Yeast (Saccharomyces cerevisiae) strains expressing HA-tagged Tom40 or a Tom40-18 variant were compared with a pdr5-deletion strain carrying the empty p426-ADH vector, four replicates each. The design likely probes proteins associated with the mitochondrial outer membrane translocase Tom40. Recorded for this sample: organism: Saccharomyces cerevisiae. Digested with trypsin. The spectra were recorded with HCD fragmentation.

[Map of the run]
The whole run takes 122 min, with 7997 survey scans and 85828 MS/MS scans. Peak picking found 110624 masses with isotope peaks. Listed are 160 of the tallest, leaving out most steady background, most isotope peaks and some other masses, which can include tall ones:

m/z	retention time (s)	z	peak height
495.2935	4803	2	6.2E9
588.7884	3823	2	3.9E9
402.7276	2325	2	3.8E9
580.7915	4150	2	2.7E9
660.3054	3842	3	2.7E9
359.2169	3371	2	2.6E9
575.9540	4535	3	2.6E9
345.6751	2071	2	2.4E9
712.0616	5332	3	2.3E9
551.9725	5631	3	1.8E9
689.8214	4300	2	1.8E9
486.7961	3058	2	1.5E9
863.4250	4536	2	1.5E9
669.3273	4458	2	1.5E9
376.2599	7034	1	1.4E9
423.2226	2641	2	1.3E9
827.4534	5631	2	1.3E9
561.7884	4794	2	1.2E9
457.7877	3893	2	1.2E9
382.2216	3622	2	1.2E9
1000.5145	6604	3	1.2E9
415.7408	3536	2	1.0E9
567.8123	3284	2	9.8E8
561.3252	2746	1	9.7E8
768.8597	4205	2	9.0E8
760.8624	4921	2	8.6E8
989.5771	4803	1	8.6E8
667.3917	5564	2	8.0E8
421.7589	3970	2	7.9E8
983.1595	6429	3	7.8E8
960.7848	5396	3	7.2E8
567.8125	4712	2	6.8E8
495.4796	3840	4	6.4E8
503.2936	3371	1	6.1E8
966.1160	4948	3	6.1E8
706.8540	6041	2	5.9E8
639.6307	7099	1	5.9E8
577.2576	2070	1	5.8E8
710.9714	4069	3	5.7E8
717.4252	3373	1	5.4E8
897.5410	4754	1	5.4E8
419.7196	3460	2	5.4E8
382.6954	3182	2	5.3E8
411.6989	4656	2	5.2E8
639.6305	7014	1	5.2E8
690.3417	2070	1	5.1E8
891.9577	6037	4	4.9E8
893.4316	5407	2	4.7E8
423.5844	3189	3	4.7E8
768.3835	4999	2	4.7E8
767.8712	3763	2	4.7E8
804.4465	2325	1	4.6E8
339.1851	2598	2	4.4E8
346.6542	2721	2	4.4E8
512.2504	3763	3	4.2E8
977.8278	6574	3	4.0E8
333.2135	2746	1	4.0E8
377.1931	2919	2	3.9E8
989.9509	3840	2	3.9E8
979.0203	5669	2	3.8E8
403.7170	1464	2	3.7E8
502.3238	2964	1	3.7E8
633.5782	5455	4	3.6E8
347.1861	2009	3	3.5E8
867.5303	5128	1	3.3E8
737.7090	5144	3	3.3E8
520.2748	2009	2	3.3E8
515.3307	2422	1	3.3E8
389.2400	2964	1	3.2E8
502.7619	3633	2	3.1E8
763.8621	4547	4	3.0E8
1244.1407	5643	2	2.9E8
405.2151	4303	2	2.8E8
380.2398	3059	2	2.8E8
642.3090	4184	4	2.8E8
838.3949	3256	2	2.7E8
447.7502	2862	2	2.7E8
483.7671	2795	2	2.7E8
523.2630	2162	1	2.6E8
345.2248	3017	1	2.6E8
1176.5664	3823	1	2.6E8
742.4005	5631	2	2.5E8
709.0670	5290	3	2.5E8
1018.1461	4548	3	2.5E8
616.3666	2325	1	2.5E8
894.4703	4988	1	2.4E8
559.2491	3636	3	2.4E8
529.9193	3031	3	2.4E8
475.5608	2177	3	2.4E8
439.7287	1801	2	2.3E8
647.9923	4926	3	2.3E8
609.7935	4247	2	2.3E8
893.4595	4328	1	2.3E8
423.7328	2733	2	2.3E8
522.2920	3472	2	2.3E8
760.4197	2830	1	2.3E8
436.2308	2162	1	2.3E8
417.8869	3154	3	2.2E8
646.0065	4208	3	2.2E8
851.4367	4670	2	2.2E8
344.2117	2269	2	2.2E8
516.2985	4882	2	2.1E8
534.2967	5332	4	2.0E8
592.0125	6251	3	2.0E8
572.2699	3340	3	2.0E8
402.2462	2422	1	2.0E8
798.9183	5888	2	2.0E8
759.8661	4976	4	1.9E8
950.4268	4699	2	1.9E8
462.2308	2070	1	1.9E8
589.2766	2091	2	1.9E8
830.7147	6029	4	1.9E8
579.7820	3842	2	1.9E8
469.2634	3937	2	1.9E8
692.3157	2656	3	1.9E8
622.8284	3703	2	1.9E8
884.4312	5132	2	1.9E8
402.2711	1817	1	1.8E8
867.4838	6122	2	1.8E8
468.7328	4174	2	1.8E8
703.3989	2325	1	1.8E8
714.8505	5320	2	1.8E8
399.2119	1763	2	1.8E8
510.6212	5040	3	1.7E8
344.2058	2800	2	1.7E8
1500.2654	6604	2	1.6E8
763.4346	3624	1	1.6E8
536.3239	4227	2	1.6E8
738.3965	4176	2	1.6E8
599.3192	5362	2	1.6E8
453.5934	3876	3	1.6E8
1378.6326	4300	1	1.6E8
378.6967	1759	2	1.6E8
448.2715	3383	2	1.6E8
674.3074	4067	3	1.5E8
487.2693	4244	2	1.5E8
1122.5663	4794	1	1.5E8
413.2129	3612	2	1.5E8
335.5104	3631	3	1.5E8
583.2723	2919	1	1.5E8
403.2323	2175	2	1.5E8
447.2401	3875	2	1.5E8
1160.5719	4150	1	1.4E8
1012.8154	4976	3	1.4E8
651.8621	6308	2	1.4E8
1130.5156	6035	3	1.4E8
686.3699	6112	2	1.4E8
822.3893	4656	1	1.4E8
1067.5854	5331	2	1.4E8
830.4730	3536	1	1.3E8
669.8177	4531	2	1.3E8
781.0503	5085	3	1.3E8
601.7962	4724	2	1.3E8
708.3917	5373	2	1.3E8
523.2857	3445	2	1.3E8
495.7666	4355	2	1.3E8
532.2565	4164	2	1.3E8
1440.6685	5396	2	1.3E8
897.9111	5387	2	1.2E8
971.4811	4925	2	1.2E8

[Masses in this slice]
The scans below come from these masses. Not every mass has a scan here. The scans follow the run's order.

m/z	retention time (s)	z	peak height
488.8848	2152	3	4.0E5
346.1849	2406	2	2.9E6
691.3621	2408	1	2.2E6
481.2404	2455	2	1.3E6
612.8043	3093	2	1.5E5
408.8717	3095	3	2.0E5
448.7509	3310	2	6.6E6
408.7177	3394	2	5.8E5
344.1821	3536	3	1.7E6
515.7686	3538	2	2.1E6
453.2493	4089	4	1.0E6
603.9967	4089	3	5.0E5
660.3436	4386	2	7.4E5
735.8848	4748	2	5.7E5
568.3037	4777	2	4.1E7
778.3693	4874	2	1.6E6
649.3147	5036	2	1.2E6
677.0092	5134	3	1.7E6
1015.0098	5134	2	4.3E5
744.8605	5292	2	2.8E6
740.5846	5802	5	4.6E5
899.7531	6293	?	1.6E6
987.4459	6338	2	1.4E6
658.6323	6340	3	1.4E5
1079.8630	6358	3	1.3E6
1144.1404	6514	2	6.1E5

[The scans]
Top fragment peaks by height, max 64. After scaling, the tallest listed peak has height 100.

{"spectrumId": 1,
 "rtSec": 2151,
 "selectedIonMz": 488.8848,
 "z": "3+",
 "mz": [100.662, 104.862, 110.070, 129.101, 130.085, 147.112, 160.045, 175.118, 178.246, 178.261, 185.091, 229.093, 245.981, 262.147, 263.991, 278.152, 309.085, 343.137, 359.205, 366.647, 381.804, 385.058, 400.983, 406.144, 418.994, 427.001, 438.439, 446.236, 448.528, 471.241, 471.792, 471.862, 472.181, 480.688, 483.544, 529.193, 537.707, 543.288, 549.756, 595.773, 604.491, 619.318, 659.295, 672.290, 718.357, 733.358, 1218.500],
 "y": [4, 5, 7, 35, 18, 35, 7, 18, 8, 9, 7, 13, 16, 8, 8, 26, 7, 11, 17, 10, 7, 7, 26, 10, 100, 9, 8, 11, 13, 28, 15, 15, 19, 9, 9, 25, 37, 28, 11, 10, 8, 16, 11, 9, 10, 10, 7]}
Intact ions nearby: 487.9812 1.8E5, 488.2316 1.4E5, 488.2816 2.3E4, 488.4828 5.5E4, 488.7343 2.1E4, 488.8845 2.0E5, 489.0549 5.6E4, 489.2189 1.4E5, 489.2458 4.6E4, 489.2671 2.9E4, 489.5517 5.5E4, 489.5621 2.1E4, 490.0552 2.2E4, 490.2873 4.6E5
Assignments: immonium H = 110.070, y1-H2O = 129.101, y1-NH3 = 130.085, y1 = 147.112, y2 = 278.152, NNN internal = 343.137, b6 2+ = 366.647, b8-NH3 2+ = 472.181, b8 2+ = 480.688, b9-NH3 2+ = 529.193, b9 2+ = 537.707, y9 2+ = 549.756, y5 = 619.318, y6 = 733.358
Potential peptides: {"NDHHNNNNNLMK": "very strong, 99%"}

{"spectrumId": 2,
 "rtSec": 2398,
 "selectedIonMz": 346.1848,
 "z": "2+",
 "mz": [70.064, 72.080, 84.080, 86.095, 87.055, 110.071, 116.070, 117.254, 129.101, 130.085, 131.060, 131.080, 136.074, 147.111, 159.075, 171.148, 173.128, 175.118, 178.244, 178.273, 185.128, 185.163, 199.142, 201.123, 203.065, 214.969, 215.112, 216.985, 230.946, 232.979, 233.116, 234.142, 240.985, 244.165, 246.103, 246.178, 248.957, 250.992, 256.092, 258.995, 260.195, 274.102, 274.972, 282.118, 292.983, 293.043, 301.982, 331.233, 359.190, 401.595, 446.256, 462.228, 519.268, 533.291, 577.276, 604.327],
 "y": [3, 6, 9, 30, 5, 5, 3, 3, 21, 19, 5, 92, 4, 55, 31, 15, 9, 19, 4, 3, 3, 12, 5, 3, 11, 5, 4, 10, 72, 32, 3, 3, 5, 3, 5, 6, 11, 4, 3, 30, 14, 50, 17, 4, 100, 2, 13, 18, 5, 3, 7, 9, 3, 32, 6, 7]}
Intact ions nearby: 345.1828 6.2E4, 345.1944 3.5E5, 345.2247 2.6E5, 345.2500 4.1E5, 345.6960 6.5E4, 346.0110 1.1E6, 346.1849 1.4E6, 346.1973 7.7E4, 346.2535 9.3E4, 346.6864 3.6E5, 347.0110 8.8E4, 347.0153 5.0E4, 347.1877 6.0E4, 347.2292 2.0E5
Assignments: immonium K-NH3 = 84.080, immonium L/I = 86.095, y1-H2O = 129.101, y1-NH3 = 130.085, a2 = 131.080, y1 = 147.111, b2 = 159.075, b3 = 246.103, ASD-H2O internal = 256.092, y2 = 260.195, ASD internal = 274.102, y3 = 331.233, y4 = 446.256, y5 = 533.291, y6 = 604.327
Potential peptides: {"SASDALK": "very strong, 99%"}

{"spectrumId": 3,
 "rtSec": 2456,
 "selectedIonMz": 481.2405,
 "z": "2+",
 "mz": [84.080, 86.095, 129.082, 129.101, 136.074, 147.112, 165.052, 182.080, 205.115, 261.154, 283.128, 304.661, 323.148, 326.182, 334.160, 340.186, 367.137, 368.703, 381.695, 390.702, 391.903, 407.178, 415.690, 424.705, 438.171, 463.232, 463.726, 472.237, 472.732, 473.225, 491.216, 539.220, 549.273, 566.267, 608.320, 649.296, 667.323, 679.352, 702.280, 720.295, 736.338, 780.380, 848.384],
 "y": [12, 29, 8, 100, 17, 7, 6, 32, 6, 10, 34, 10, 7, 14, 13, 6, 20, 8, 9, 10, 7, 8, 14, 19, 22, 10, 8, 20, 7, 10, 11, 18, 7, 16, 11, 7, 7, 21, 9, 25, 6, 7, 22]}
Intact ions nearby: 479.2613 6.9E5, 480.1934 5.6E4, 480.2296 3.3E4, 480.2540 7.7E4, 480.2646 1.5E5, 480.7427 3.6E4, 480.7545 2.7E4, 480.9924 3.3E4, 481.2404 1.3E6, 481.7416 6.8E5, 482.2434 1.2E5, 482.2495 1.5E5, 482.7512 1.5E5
Assignments: immonium K-NH3 = 84.080, immonium L/I = 86.095, immonium Y = 136.074, y1 = 182.080, y2 = 283.128, b5 2+ = 304.661, NHA internal = 323.148, b6 2+ = 340.186, DNH internal = 367.137, b7-H2O 2+ = 381.695, b7 2+ = 390.702, y7-H2O 2+ = 415.690, y7 2+ = 424.705, DNHA internal = 438.171, parent-H2O 2+ = 472.237, parent-NH3 2+ = 472.732, y4 = 491.216, b5 = 608.320, b6 = 679.352, y6-H2O = 702.280, y6 = 720.295, y7 = 848.384
Potential peptides: {"LKDNHATY": "very strong, 98%"}

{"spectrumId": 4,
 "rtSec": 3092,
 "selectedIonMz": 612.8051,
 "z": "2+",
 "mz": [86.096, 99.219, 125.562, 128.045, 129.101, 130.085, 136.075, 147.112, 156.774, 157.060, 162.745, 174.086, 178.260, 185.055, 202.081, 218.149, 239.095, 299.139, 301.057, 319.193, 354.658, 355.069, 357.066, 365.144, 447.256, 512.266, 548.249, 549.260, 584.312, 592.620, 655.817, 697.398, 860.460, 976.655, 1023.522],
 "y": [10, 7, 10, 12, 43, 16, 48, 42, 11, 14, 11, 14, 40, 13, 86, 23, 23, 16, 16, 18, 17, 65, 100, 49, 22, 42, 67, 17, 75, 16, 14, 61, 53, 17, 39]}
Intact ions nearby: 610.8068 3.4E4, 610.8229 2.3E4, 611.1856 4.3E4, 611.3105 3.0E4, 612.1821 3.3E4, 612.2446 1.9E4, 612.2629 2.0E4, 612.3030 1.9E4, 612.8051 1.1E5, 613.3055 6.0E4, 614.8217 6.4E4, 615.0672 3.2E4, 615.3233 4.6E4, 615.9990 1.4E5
Assignments: immonium L/I = 86.096, y1-H2O = 129.101, y1-NH3 = 130.085, immonium Y = 136.075, y1 = 147.112, a2 = 174.086, b2-NH3 = 185.055, b2 = 202.081, y2 = 218.149, y3 = 319.193, b3 = 365.144, y4 = 447.256, y8 2+ = 512.266, y5 = 584.312, y6 = 697.398, y7 = 860.460, y8 = 1023.522
Potential peptides: {"SNYYLHQTAK": "very strong, 99%"}

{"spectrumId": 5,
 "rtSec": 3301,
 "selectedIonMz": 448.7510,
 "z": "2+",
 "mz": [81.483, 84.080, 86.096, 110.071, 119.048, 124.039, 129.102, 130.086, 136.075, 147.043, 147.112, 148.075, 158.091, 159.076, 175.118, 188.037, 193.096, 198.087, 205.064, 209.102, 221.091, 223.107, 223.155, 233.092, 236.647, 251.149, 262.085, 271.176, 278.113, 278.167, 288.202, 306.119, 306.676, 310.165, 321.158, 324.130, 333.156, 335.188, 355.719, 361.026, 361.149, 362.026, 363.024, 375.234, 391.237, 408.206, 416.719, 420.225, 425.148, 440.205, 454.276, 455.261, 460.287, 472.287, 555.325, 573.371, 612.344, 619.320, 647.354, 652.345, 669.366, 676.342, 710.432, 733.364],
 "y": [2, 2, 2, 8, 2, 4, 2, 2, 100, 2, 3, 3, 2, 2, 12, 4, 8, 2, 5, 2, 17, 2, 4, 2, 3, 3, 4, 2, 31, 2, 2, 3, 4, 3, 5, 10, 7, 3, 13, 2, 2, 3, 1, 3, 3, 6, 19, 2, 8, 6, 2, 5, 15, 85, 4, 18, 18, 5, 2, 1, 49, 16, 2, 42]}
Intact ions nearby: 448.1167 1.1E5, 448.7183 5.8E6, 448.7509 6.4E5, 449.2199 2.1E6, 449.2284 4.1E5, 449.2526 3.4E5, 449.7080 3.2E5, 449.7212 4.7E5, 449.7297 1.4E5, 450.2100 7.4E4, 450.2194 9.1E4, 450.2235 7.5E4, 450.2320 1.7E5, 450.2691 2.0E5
Assignments: immonium L/I = 86.096, immonium H = 110.071, y1-NH3 = 158.091, a2 = 159.076, y1 = 175.118, y2-NH3 = 271.176, y2 = 288.202, b3-H2O = 306.119, b3 = 324.130, y6 2+ = 355.719, y7 2+ = 391.237, y4 = 460.287, y5 = 573.371, y6 = 710.432
Potential peptides: {"DAHITALR": "very strong, 99%"}
Likely interfering peptide: YGGM(ox)PSLR/2 at m/z 448.72, with b2 = 221.091, b3 = 278.113, y3 = 375.234, b4 = 425.148, y4 = 472.287, y5 = 619.320, y6 = 676.342, y7 = 733.364

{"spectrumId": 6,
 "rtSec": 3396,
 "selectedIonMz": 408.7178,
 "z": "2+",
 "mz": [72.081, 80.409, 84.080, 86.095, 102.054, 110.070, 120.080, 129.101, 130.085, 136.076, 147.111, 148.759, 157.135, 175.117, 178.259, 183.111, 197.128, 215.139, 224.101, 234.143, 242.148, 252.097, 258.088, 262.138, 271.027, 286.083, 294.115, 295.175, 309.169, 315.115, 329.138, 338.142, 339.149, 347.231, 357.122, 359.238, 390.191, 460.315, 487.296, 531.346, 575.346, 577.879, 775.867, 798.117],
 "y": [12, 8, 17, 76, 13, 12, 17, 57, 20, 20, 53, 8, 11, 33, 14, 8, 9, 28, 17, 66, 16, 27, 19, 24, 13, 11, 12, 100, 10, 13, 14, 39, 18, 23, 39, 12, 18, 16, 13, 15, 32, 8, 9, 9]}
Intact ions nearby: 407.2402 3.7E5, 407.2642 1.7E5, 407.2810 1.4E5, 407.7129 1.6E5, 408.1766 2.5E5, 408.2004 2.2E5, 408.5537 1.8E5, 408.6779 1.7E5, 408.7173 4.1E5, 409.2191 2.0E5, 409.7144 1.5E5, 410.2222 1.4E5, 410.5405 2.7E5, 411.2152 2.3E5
Assignments: immonium K-NH3 = 84.080, immonium L/I = 86.095, y1-H2O = 129.101, y1-NH3 = 130.085, y1 = 147.111, y2 = 234.143, a2 = 258.088, b2 = 286.083, y3 = 347.231, b3 = 357.122, y4 = 460.315, y5 = 531.346
Potential peptides: {"[-17.0265]-QC[+71.0371]ALISK": "strong, 90%"}

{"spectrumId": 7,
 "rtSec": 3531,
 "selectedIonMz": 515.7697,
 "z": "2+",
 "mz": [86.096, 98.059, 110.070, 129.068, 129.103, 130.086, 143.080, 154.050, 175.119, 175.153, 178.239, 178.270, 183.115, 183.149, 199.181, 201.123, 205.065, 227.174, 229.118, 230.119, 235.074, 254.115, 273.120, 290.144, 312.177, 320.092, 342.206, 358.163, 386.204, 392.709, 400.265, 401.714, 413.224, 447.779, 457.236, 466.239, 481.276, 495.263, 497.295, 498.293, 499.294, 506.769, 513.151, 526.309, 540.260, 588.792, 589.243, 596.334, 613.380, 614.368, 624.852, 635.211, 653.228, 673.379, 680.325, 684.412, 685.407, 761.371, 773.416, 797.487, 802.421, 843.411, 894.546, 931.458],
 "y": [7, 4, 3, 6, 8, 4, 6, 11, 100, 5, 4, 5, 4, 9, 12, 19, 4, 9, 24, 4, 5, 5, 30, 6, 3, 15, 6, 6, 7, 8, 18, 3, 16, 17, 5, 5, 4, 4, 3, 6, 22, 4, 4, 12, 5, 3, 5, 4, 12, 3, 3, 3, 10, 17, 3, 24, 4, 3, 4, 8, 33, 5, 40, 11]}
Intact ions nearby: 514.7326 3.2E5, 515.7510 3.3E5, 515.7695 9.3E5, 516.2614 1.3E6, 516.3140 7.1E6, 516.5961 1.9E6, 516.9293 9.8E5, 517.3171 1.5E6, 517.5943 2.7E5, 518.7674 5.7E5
Assignments: immonium L/I = 86.096, immonium H = 110.070, y1 = 175.119, a2 = 201.123, b2 = 229.118, b2 13C = 230.119, y2 = 312.177, b3 = 358.163, y6-H2O 2+ = 392.709, y6 2+ = 401.714, y3 = 413.224, y7 2+ = 466.239, parent-H2O 2+ = 506.769, y4 = 526.309, y5 = 673.379, y6 = 802.421, y7 = 931.458
Potential peptides: {"VEEFITHR": "very strong, 99%"}

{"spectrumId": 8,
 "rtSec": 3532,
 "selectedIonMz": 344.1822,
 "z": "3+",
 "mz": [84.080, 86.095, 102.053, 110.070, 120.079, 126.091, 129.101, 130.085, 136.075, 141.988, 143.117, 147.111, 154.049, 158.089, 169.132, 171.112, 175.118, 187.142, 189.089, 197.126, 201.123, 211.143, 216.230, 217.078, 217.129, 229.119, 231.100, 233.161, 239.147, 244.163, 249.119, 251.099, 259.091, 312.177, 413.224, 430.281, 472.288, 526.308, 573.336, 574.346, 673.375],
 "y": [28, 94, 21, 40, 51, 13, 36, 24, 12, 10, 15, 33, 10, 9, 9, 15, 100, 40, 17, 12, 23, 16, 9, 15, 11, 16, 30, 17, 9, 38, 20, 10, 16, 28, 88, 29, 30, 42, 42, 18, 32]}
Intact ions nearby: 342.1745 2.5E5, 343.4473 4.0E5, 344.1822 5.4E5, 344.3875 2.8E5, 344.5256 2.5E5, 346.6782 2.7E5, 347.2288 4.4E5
Same neutral mass as scan 7, in a different charge state and at about the same time. Recurring here: that scan's b2, y1, y2, y3, y4 and y5.
Assignments: immonium L/I = 86.095, immonium E = 102.053, immonium H = 110.070, immonium F = 120.079, y1-NH3 = 158.089, y1 = 175.118, a2 = 201.123, b2 = 229.119, EE internal = 259.091, y2 = 312.177, y3 = 413.224, y4 = 526.308, y5 = 673.375
Potential peptides: {"VEEFITHR": "very strong, 99%"}

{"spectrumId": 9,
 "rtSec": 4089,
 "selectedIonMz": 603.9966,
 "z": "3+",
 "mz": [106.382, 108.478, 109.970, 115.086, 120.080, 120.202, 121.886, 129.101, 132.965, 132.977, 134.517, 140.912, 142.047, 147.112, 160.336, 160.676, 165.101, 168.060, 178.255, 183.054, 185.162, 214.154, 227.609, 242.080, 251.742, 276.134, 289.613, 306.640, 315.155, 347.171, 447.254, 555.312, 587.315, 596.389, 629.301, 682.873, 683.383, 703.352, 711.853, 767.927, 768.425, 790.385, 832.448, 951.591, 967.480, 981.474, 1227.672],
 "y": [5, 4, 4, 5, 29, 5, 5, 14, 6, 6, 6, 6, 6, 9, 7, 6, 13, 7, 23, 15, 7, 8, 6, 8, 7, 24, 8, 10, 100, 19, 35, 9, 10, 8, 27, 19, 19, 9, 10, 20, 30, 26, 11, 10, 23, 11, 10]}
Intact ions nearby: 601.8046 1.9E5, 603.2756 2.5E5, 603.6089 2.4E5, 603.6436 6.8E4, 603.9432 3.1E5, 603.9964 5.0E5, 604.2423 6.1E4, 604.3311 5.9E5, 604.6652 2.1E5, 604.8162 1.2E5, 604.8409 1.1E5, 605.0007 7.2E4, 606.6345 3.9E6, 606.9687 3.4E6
Assignments: immonium F = 120.080, y1-H2O = 129.101, y1 = 147.112, b2 = 276.134, b3 = 347.171, y5 = 596.389, y11 2+ = 682.873, b12 2+ = 711.853, y13 2+ = 767.927, y13 2+ 13C = 768.425, b14 2+ = 832.448, y8 = 951.591, y10 = 1227.672
Potential peptides: {"FQAVHEFQNLHALKK": "very strong, 99%"}

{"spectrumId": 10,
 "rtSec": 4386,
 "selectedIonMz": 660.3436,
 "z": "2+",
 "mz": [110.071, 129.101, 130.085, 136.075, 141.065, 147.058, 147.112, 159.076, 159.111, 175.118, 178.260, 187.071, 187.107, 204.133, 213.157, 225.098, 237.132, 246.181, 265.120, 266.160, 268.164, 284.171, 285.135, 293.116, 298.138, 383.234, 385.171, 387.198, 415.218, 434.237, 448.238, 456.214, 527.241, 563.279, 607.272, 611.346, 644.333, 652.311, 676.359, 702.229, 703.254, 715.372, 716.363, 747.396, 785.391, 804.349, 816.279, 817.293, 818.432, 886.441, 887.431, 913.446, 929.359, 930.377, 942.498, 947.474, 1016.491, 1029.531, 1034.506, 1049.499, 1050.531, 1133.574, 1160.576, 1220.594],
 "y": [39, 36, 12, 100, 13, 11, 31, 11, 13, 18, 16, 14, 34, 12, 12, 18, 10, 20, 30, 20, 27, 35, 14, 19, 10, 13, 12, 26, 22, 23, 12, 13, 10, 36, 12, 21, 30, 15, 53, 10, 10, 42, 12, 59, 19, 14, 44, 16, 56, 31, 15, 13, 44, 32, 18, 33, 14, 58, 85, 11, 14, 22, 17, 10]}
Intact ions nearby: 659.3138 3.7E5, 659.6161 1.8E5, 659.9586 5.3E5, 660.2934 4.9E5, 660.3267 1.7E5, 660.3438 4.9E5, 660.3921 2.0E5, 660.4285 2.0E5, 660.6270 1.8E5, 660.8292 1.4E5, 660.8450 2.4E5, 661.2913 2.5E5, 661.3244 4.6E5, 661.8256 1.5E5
Assignments: a2 = 159.111, y1 = 175.118, b2 = 187.107, b3-H2O = 268.164, y4 = 434.237, y5 = 563.279, y6 = 676.359, y7 = 747.396, y8 = 818.432, b9 = 886.441, y9 = 947.474, y10-H2O = 1016.491, y10 = 1034.506, y11 = 1133.574
Potential peptides: {"VSVSEAAIEASTR": "very strong, 99%"}

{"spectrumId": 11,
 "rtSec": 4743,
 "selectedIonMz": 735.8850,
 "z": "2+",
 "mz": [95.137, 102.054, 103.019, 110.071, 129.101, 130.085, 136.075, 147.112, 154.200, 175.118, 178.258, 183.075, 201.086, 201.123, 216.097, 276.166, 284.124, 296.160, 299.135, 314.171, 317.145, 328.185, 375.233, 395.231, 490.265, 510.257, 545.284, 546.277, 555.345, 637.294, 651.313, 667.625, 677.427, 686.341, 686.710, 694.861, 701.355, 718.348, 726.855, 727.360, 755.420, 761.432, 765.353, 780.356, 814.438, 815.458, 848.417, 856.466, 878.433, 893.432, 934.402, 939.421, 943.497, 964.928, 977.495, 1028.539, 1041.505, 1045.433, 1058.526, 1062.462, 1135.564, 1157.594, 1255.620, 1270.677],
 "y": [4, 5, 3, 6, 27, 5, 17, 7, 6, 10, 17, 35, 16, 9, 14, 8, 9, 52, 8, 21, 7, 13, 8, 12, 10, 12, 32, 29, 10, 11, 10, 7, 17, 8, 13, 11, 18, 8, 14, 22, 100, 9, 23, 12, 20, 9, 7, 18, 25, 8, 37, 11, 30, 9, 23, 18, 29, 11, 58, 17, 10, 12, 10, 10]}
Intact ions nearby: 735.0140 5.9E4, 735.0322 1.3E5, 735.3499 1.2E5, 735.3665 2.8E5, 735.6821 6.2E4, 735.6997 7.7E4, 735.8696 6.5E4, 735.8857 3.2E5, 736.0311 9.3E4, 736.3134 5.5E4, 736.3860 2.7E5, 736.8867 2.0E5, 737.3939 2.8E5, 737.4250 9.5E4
Assignments: immonium Y = 136.075, y1 = 175.118, y3 = 375.233, y4 = 490.265, y5 = 637.294, y6-CH4SO = 701.355, parent-NH3 2+ = 727.360, y6 = 765.353, y7-CH4SO = 814.438, y7 = 878.433, y8-CH4SO = 977.495, y8 = 1041.505, y10 = 1255.620
Potential peptides: {"KSTLYLQM(ox)DSLR": "very strong, 98%"}

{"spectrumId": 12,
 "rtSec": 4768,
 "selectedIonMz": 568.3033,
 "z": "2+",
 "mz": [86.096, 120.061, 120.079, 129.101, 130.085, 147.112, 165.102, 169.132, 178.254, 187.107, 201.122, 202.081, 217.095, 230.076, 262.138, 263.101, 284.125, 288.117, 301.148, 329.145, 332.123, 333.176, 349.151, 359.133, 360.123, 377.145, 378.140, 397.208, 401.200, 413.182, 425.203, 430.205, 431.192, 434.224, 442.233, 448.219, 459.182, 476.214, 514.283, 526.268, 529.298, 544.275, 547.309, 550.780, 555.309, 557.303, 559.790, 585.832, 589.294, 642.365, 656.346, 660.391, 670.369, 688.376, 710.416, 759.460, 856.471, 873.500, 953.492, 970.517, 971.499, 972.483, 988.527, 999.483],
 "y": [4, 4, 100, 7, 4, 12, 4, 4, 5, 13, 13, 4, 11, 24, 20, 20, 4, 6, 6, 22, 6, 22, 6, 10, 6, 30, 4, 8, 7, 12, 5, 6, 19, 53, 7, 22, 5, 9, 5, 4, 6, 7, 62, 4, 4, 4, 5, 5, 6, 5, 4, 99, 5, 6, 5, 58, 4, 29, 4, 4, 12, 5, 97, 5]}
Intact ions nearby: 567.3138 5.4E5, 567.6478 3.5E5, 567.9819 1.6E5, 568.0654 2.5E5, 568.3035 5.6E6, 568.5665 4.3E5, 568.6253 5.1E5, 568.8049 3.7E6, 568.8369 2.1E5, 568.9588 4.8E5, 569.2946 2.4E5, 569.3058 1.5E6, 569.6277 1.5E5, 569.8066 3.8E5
Assignments: immonium L/I = 86.096, immonium F = 120.079, y1-H2O = 129.101, y1-NH3 = 130.085, y1 = 147.112, a2 = 202.081, b2 = 230.076, ASE internal = 288.117, a3 = 301.148, b3 = 329.145, LASE internal = 401.200, b4-NH3 = 425.203, b4 = 442.233, b5 = 555.309, parent-NH3 2+ = 559.790
Potential peptides: {"DNVLLASEFK": "weak, 40%", "something else": "weak, 60%"}

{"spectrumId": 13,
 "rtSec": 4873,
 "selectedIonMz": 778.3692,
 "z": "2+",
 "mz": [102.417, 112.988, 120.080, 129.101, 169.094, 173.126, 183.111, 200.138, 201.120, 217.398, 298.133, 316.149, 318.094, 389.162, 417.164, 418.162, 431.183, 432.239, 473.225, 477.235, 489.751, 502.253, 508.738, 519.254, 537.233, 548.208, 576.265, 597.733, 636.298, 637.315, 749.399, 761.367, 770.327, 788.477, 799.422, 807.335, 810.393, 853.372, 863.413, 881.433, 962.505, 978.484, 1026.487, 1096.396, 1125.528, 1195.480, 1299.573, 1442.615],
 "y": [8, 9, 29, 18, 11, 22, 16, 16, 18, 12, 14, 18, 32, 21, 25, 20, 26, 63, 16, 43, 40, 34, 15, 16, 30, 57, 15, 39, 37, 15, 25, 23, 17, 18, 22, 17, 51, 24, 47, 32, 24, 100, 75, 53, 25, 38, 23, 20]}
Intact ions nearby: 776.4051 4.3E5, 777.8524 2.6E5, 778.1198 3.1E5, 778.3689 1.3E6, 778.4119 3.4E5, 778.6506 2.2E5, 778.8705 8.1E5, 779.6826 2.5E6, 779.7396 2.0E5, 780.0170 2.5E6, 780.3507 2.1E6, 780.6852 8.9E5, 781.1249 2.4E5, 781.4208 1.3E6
Assignments: y4 = 477.235, y7 = 749.399, b9 = 807.335
Potential peptides: {"KSDSGSTSGGSKSQSR": "weak, 45%", "something else": "weak, 55%"}

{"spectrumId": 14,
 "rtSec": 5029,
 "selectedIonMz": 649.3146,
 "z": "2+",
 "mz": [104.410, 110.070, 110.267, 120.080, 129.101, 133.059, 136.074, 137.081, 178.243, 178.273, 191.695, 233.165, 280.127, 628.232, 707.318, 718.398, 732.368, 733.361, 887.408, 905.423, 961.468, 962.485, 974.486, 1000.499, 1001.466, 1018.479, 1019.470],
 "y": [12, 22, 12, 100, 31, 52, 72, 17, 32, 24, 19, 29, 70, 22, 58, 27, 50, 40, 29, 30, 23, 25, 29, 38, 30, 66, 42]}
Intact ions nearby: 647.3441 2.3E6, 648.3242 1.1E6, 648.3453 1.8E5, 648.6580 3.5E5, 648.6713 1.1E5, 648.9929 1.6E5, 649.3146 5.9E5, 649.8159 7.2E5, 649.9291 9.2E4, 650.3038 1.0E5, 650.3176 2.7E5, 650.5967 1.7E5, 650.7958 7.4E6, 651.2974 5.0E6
Assignments: immonium H = 110.070, immonium F = 120.080, y1 = 133.059, immonium Y = 136.074, y2 = 280.127, b6 = 707.318, y7-NH3 = 732.368, b8-H2O = 887.408, b8 = 905.423, b9-H2O = 1000.499, b9 = 1018.479
Potential peptides: {"YFTHASPTLFN": "moderate, 75%", "something else": "very weak, 25%"}

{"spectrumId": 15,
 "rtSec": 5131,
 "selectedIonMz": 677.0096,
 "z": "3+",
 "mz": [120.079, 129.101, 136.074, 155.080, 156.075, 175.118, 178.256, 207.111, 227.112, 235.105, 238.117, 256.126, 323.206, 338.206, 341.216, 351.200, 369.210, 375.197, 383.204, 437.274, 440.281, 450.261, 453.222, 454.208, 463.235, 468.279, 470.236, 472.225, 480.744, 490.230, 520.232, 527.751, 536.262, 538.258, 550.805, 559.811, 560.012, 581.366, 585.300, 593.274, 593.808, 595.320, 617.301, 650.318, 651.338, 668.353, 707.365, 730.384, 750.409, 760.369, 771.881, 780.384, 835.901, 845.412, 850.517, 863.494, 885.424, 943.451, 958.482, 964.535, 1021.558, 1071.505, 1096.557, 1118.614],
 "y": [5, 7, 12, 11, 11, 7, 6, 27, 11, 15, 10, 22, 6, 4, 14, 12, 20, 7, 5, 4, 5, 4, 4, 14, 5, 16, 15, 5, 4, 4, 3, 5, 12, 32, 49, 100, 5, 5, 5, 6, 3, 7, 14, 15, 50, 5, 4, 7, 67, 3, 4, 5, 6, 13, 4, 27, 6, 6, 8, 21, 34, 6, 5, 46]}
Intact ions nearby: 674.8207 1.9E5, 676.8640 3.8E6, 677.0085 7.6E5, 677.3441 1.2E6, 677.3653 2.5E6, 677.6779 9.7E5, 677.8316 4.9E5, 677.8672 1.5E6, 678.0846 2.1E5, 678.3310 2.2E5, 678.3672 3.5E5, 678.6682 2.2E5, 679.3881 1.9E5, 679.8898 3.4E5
Assignments: immonium F = 120.079, immonium Y = 136.074, y1 = 156.075, y2 = 227.112, y4 = 383.204, b8-H2O 2+ = 463.235, y5 = 470.236, b8 2+ = 472.225, b9-NH3 2+ = 527.751, b9 2+ = 536.262, y6 = 617.301, b11 2+ = 650.318, y7 = 730.384, b13-NH3 2+ = 771.881, b13 2+ = 780.384, y8 = 845.412, y16-H2O 2+ = 885.424, b8 = 943.451, y9 = 958.482, b9 = 1071.505
Potential peptides: {"LKDNHATYQLDLFSGVAH": "very strong, 99%"}

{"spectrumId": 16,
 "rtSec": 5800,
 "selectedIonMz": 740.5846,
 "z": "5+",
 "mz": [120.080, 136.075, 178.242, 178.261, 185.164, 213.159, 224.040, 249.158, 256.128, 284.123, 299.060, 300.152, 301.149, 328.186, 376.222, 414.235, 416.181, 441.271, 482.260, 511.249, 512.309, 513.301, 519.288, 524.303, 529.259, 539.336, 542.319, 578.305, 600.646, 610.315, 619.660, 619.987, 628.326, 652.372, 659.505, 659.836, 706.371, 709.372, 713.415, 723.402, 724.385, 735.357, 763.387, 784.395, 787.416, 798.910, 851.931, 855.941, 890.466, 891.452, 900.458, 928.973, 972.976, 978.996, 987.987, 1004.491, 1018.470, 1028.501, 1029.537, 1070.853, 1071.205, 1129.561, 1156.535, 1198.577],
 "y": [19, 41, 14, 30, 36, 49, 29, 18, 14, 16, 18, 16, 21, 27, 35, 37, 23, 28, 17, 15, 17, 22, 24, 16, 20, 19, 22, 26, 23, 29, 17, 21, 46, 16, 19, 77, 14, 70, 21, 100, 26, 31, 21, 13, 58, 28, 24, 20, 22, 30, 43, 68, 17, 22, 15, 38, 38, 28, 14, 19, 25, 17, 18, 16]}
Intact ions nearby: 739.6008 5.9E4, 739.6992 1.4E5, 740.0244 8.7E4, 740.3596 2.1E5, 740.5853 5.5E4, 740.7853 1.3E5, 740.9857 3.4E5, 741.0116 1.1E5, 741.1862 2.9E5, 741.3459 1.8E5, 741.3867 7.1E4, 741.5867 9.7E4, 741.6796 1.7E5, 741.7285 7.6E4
Assignments: immonium F = 120.080, immonium Y = 136.075, a2 = 185.164, b2 = 213.159, GPE internal = 284.123, AVE internal = 300.152, b3 = 376.222, PEGVV internal = 482.260, y10 2+ = 578.305, y16 3+ = 600.646, y17 3+ = 619.660, y11 2+ = 659.836, y6 = 709.372, y14 2+ = 787.416, y15 2+ = 851.931, y16-H2O 2+ = 891.452, y16 2+ = 900.458, y17 2+ = 928.973, y29 3+ = 1004.491, y32 3+ = 1070.853
Potential peptides: {"VLYLGAASGTSVSHVSDVVGPEGVVYAVEFSHRPGR": "strong, 90%"}

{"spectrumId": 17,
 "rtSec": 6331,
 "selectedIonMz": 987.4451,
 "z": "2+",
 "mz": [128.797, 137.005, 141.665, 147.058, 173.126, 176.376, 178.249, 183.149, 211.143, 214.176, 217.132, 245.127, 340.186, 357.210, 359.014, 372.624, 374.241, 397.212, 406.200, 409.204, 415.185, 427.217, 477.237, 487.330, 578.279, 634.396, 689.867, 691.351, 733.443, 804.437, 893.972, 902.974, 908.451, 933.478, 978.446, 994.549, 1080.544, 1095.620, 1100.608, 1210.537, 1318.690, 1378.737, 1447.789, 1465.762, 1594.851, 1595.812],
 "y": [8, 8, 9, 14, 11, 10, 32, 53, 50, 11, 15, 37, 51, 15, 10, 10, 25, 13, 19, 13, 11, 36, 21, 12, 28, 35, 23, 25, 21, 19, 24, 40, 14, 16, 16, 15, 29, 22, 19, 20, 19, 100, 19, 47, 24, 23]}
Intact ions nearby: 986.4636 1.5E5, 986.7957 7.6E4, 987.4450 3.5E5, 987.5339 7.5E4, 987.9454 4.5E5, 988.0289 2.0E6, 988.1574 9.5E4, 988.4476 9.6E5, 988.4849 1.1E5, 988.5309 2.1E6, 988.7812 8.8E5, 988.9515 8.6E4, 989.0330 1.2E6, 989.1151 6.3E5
Assignments: y4 = 406.200, y5 = 477.237, y6 = 578.279, y7 = 691.351, y8 = 804.437, y9 = 933.478, parent-H2O 2+ = 978.446, y10 = 1080.544
Potential peptides: {"TGC[+71.0371]GEM[+15.9949]DLFEILTAGSDK": "strong, 90%"}

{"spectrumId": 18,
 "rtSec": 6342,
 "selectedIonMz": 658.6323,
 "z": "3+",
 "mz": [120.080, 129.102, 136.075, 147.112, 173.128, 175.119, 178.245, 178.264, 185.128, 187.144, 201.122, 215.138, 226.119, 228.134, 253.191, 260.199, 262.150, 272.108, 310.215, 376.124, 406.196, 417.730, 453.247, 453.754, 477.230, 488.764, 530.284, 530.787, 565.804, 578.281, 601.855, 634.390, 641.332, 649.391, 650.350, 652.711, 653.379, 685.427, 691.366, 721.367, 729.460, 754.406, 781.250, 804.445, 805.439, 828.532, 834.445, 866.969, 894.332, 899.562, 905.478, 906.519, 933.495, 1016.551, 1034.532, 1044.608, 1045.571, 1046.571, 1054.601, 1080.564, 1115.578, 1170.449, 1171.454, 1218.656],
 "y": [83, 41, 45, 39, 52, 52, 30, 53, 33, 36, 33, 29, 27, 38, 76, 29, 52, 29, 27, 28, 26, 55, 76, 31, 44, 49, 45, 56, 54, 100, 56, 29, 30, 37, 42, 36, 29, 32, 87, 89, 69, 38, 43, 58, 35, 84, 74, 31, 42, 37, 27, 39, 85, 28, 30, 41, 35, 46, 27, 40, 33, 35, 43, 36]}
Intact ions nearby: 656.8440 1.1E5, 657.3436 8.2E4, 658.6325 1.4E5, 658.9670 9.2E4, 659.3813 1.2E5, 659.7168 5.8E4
Same neutral mass as scan 17, in a different charge state and at about the same time. The peaks in common include that scan's y4, y5, y6, y7, y8, y9 and y10.
Assignments: immonium F = 120.080, y1-H2O = 129.102, y1 = 147.112, y4 = 406.196, y5 = 477.230, y6 = 578.281, y7 = 691.366, b7 = 781.250, y8 = 804.445, b8 = 894.332, y9 = 933.495, y10 = 1080.564, b10 = 1170.449, b10 13C = 1171.454
Potential peptides: {"TGC[+71.0371]GEM[+15.9949]DLFEILTAGSDK": "strong, 90%"}

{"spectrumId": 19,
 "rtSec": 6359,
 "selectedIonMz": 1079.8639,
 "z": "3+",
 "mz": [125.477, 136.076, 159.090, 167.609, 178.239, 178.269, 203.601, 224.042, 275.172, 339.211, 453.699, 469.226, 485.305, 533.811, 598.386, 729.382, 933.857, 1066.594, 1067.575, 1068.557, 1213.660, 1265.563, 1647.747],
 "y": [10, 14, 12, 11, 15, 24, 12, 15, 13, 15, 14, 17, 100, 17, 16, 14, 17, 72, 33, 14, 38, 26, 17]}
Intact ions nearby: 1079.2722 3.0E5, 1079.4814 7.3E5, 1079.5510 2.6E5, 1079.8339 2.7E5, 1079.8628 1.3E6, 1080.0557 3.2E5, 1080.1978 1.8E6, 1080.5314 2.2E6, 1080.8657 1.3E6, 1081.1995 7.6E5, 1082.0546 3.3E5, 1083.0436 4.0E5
Assignments: immonium Y = 136.076, immonium W = 159.090, y2 = 275.172, PEEL internal = 469.226, y4 = 485.305, y9 2+ = 533.811, y5 = 598.386, y9 = 1066.594, y10 = 1213.660, b11 = 1265.563
Potential peptides: {"ATYESEVEKLDWEDESIFPEELLPIQK": "weak, 60%", "something else": "weak, 40%"}

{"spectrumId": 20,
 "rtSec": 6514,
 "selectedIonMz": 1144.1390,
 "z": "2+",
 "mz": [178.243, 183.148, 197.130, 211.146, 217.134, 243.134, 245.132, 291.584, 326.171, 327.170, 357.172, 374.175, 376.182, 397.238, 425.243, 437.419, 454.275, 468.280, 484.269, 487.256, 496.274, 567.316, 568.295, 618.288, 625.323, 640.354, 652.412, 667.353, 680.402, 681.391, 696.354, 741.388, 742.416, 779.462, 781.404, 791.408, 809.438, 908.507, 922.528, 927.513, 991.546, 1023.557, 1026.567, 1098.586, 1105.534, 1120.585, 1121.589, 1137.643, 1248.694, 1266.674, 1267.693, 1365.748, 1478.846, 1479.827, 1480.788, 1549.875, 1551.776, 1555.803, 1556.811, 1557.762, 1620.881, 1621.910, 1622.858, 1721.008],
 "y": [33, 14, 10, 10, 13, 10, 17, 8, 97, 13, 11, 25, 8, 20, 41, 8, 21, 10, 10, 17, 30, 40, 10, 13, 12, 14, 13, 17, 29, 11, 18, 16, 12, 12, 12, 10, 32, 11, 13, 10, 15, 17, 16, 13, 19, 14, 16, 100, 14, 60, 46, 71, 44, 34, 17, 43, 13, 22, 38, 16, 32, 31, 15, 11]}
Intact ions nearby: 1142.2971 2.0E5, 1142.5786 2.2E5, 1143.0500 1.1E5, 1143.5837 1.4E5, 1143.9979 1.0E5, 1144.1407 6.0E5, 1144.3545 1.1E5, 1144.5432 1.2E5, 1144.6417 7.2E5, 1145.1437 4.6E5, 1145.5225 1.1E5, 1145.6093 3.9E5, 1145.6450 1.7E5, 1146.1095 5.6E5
Assignments: b2 = 243.134, PLD internal = 326.171, y4 = 454.275, PLDVA internal = 496.274, PLDVAA internal = 567.316, b5 = 568.295, y11-NH3 2+ = 625.323, y5 = 640.354, b6 = 667.353, b8 = 809.438, b9 = 922.528, y8 = 927.513, y9-NH3 = 1023.557, y10 = 1137.643, y11-H2O = 1248.694, y11 = 1266.674, y12 = 1365.748, y13 = 1478.846, y14 = 1549.875, y15 = 1620.881
Potential peptides: {"EIPLDVAALVEPLSVTWHAVK": "very strong, 98%"}

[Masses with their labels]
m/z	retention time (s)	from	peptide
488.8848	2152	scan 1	NDHHNNNNNLMK
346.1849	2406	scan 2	SASDALK
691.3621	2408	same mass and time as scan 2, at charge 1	SASDALK
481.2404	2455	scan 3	LKDNHATY
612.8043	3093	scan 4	SNYYLHQTAK
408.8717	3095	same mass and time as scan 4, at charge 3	SNYYLHQTAK
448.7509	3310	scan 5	DAHITALR
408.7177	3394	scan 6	[-17.0265]-QC[+71.0371]ALISK
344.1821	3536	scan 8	VEEFITHR
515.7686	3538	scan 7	VEEFITHR
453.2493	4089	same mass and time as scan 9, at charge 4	FQAVHEFQNLHALKK
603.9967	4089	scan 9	FQAVHEFQNLHALKK
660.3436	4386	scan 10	VSVSEAAIEASTR
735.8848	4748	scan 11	KSTLYLQM(ox)DSLR
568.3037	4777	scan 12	DNVLLASEFK (only a guess)
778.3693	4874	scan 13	KSDSGSTSGGSKSQSR (only a guess)
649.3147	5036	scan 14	YFTHASPTLFN (uncertain)
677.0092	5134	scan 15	LKDNHATYQLDLFSGVAH
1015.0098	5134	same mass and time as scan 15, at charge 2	LKDNHATYQLDLFSGVAH
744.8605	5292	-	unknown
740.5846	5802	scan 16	VLYLGAASGTSVSHVSDVVGPEGVVYAVEFSHRPGR
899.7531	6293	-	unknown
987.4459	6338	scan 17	TGC[+71.0371]GEM[+15.9949]DLFEILTAGSDK
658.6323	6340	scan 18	TGC[+71.0371]GEM[+15.9949]DLFEILTAGSDK
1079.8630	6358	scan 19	ATYESEVEKLDWEDESIFPEELLPIQK (uncertain)
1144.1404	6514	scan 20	EIPLDVAALVEPLSVTWHAVK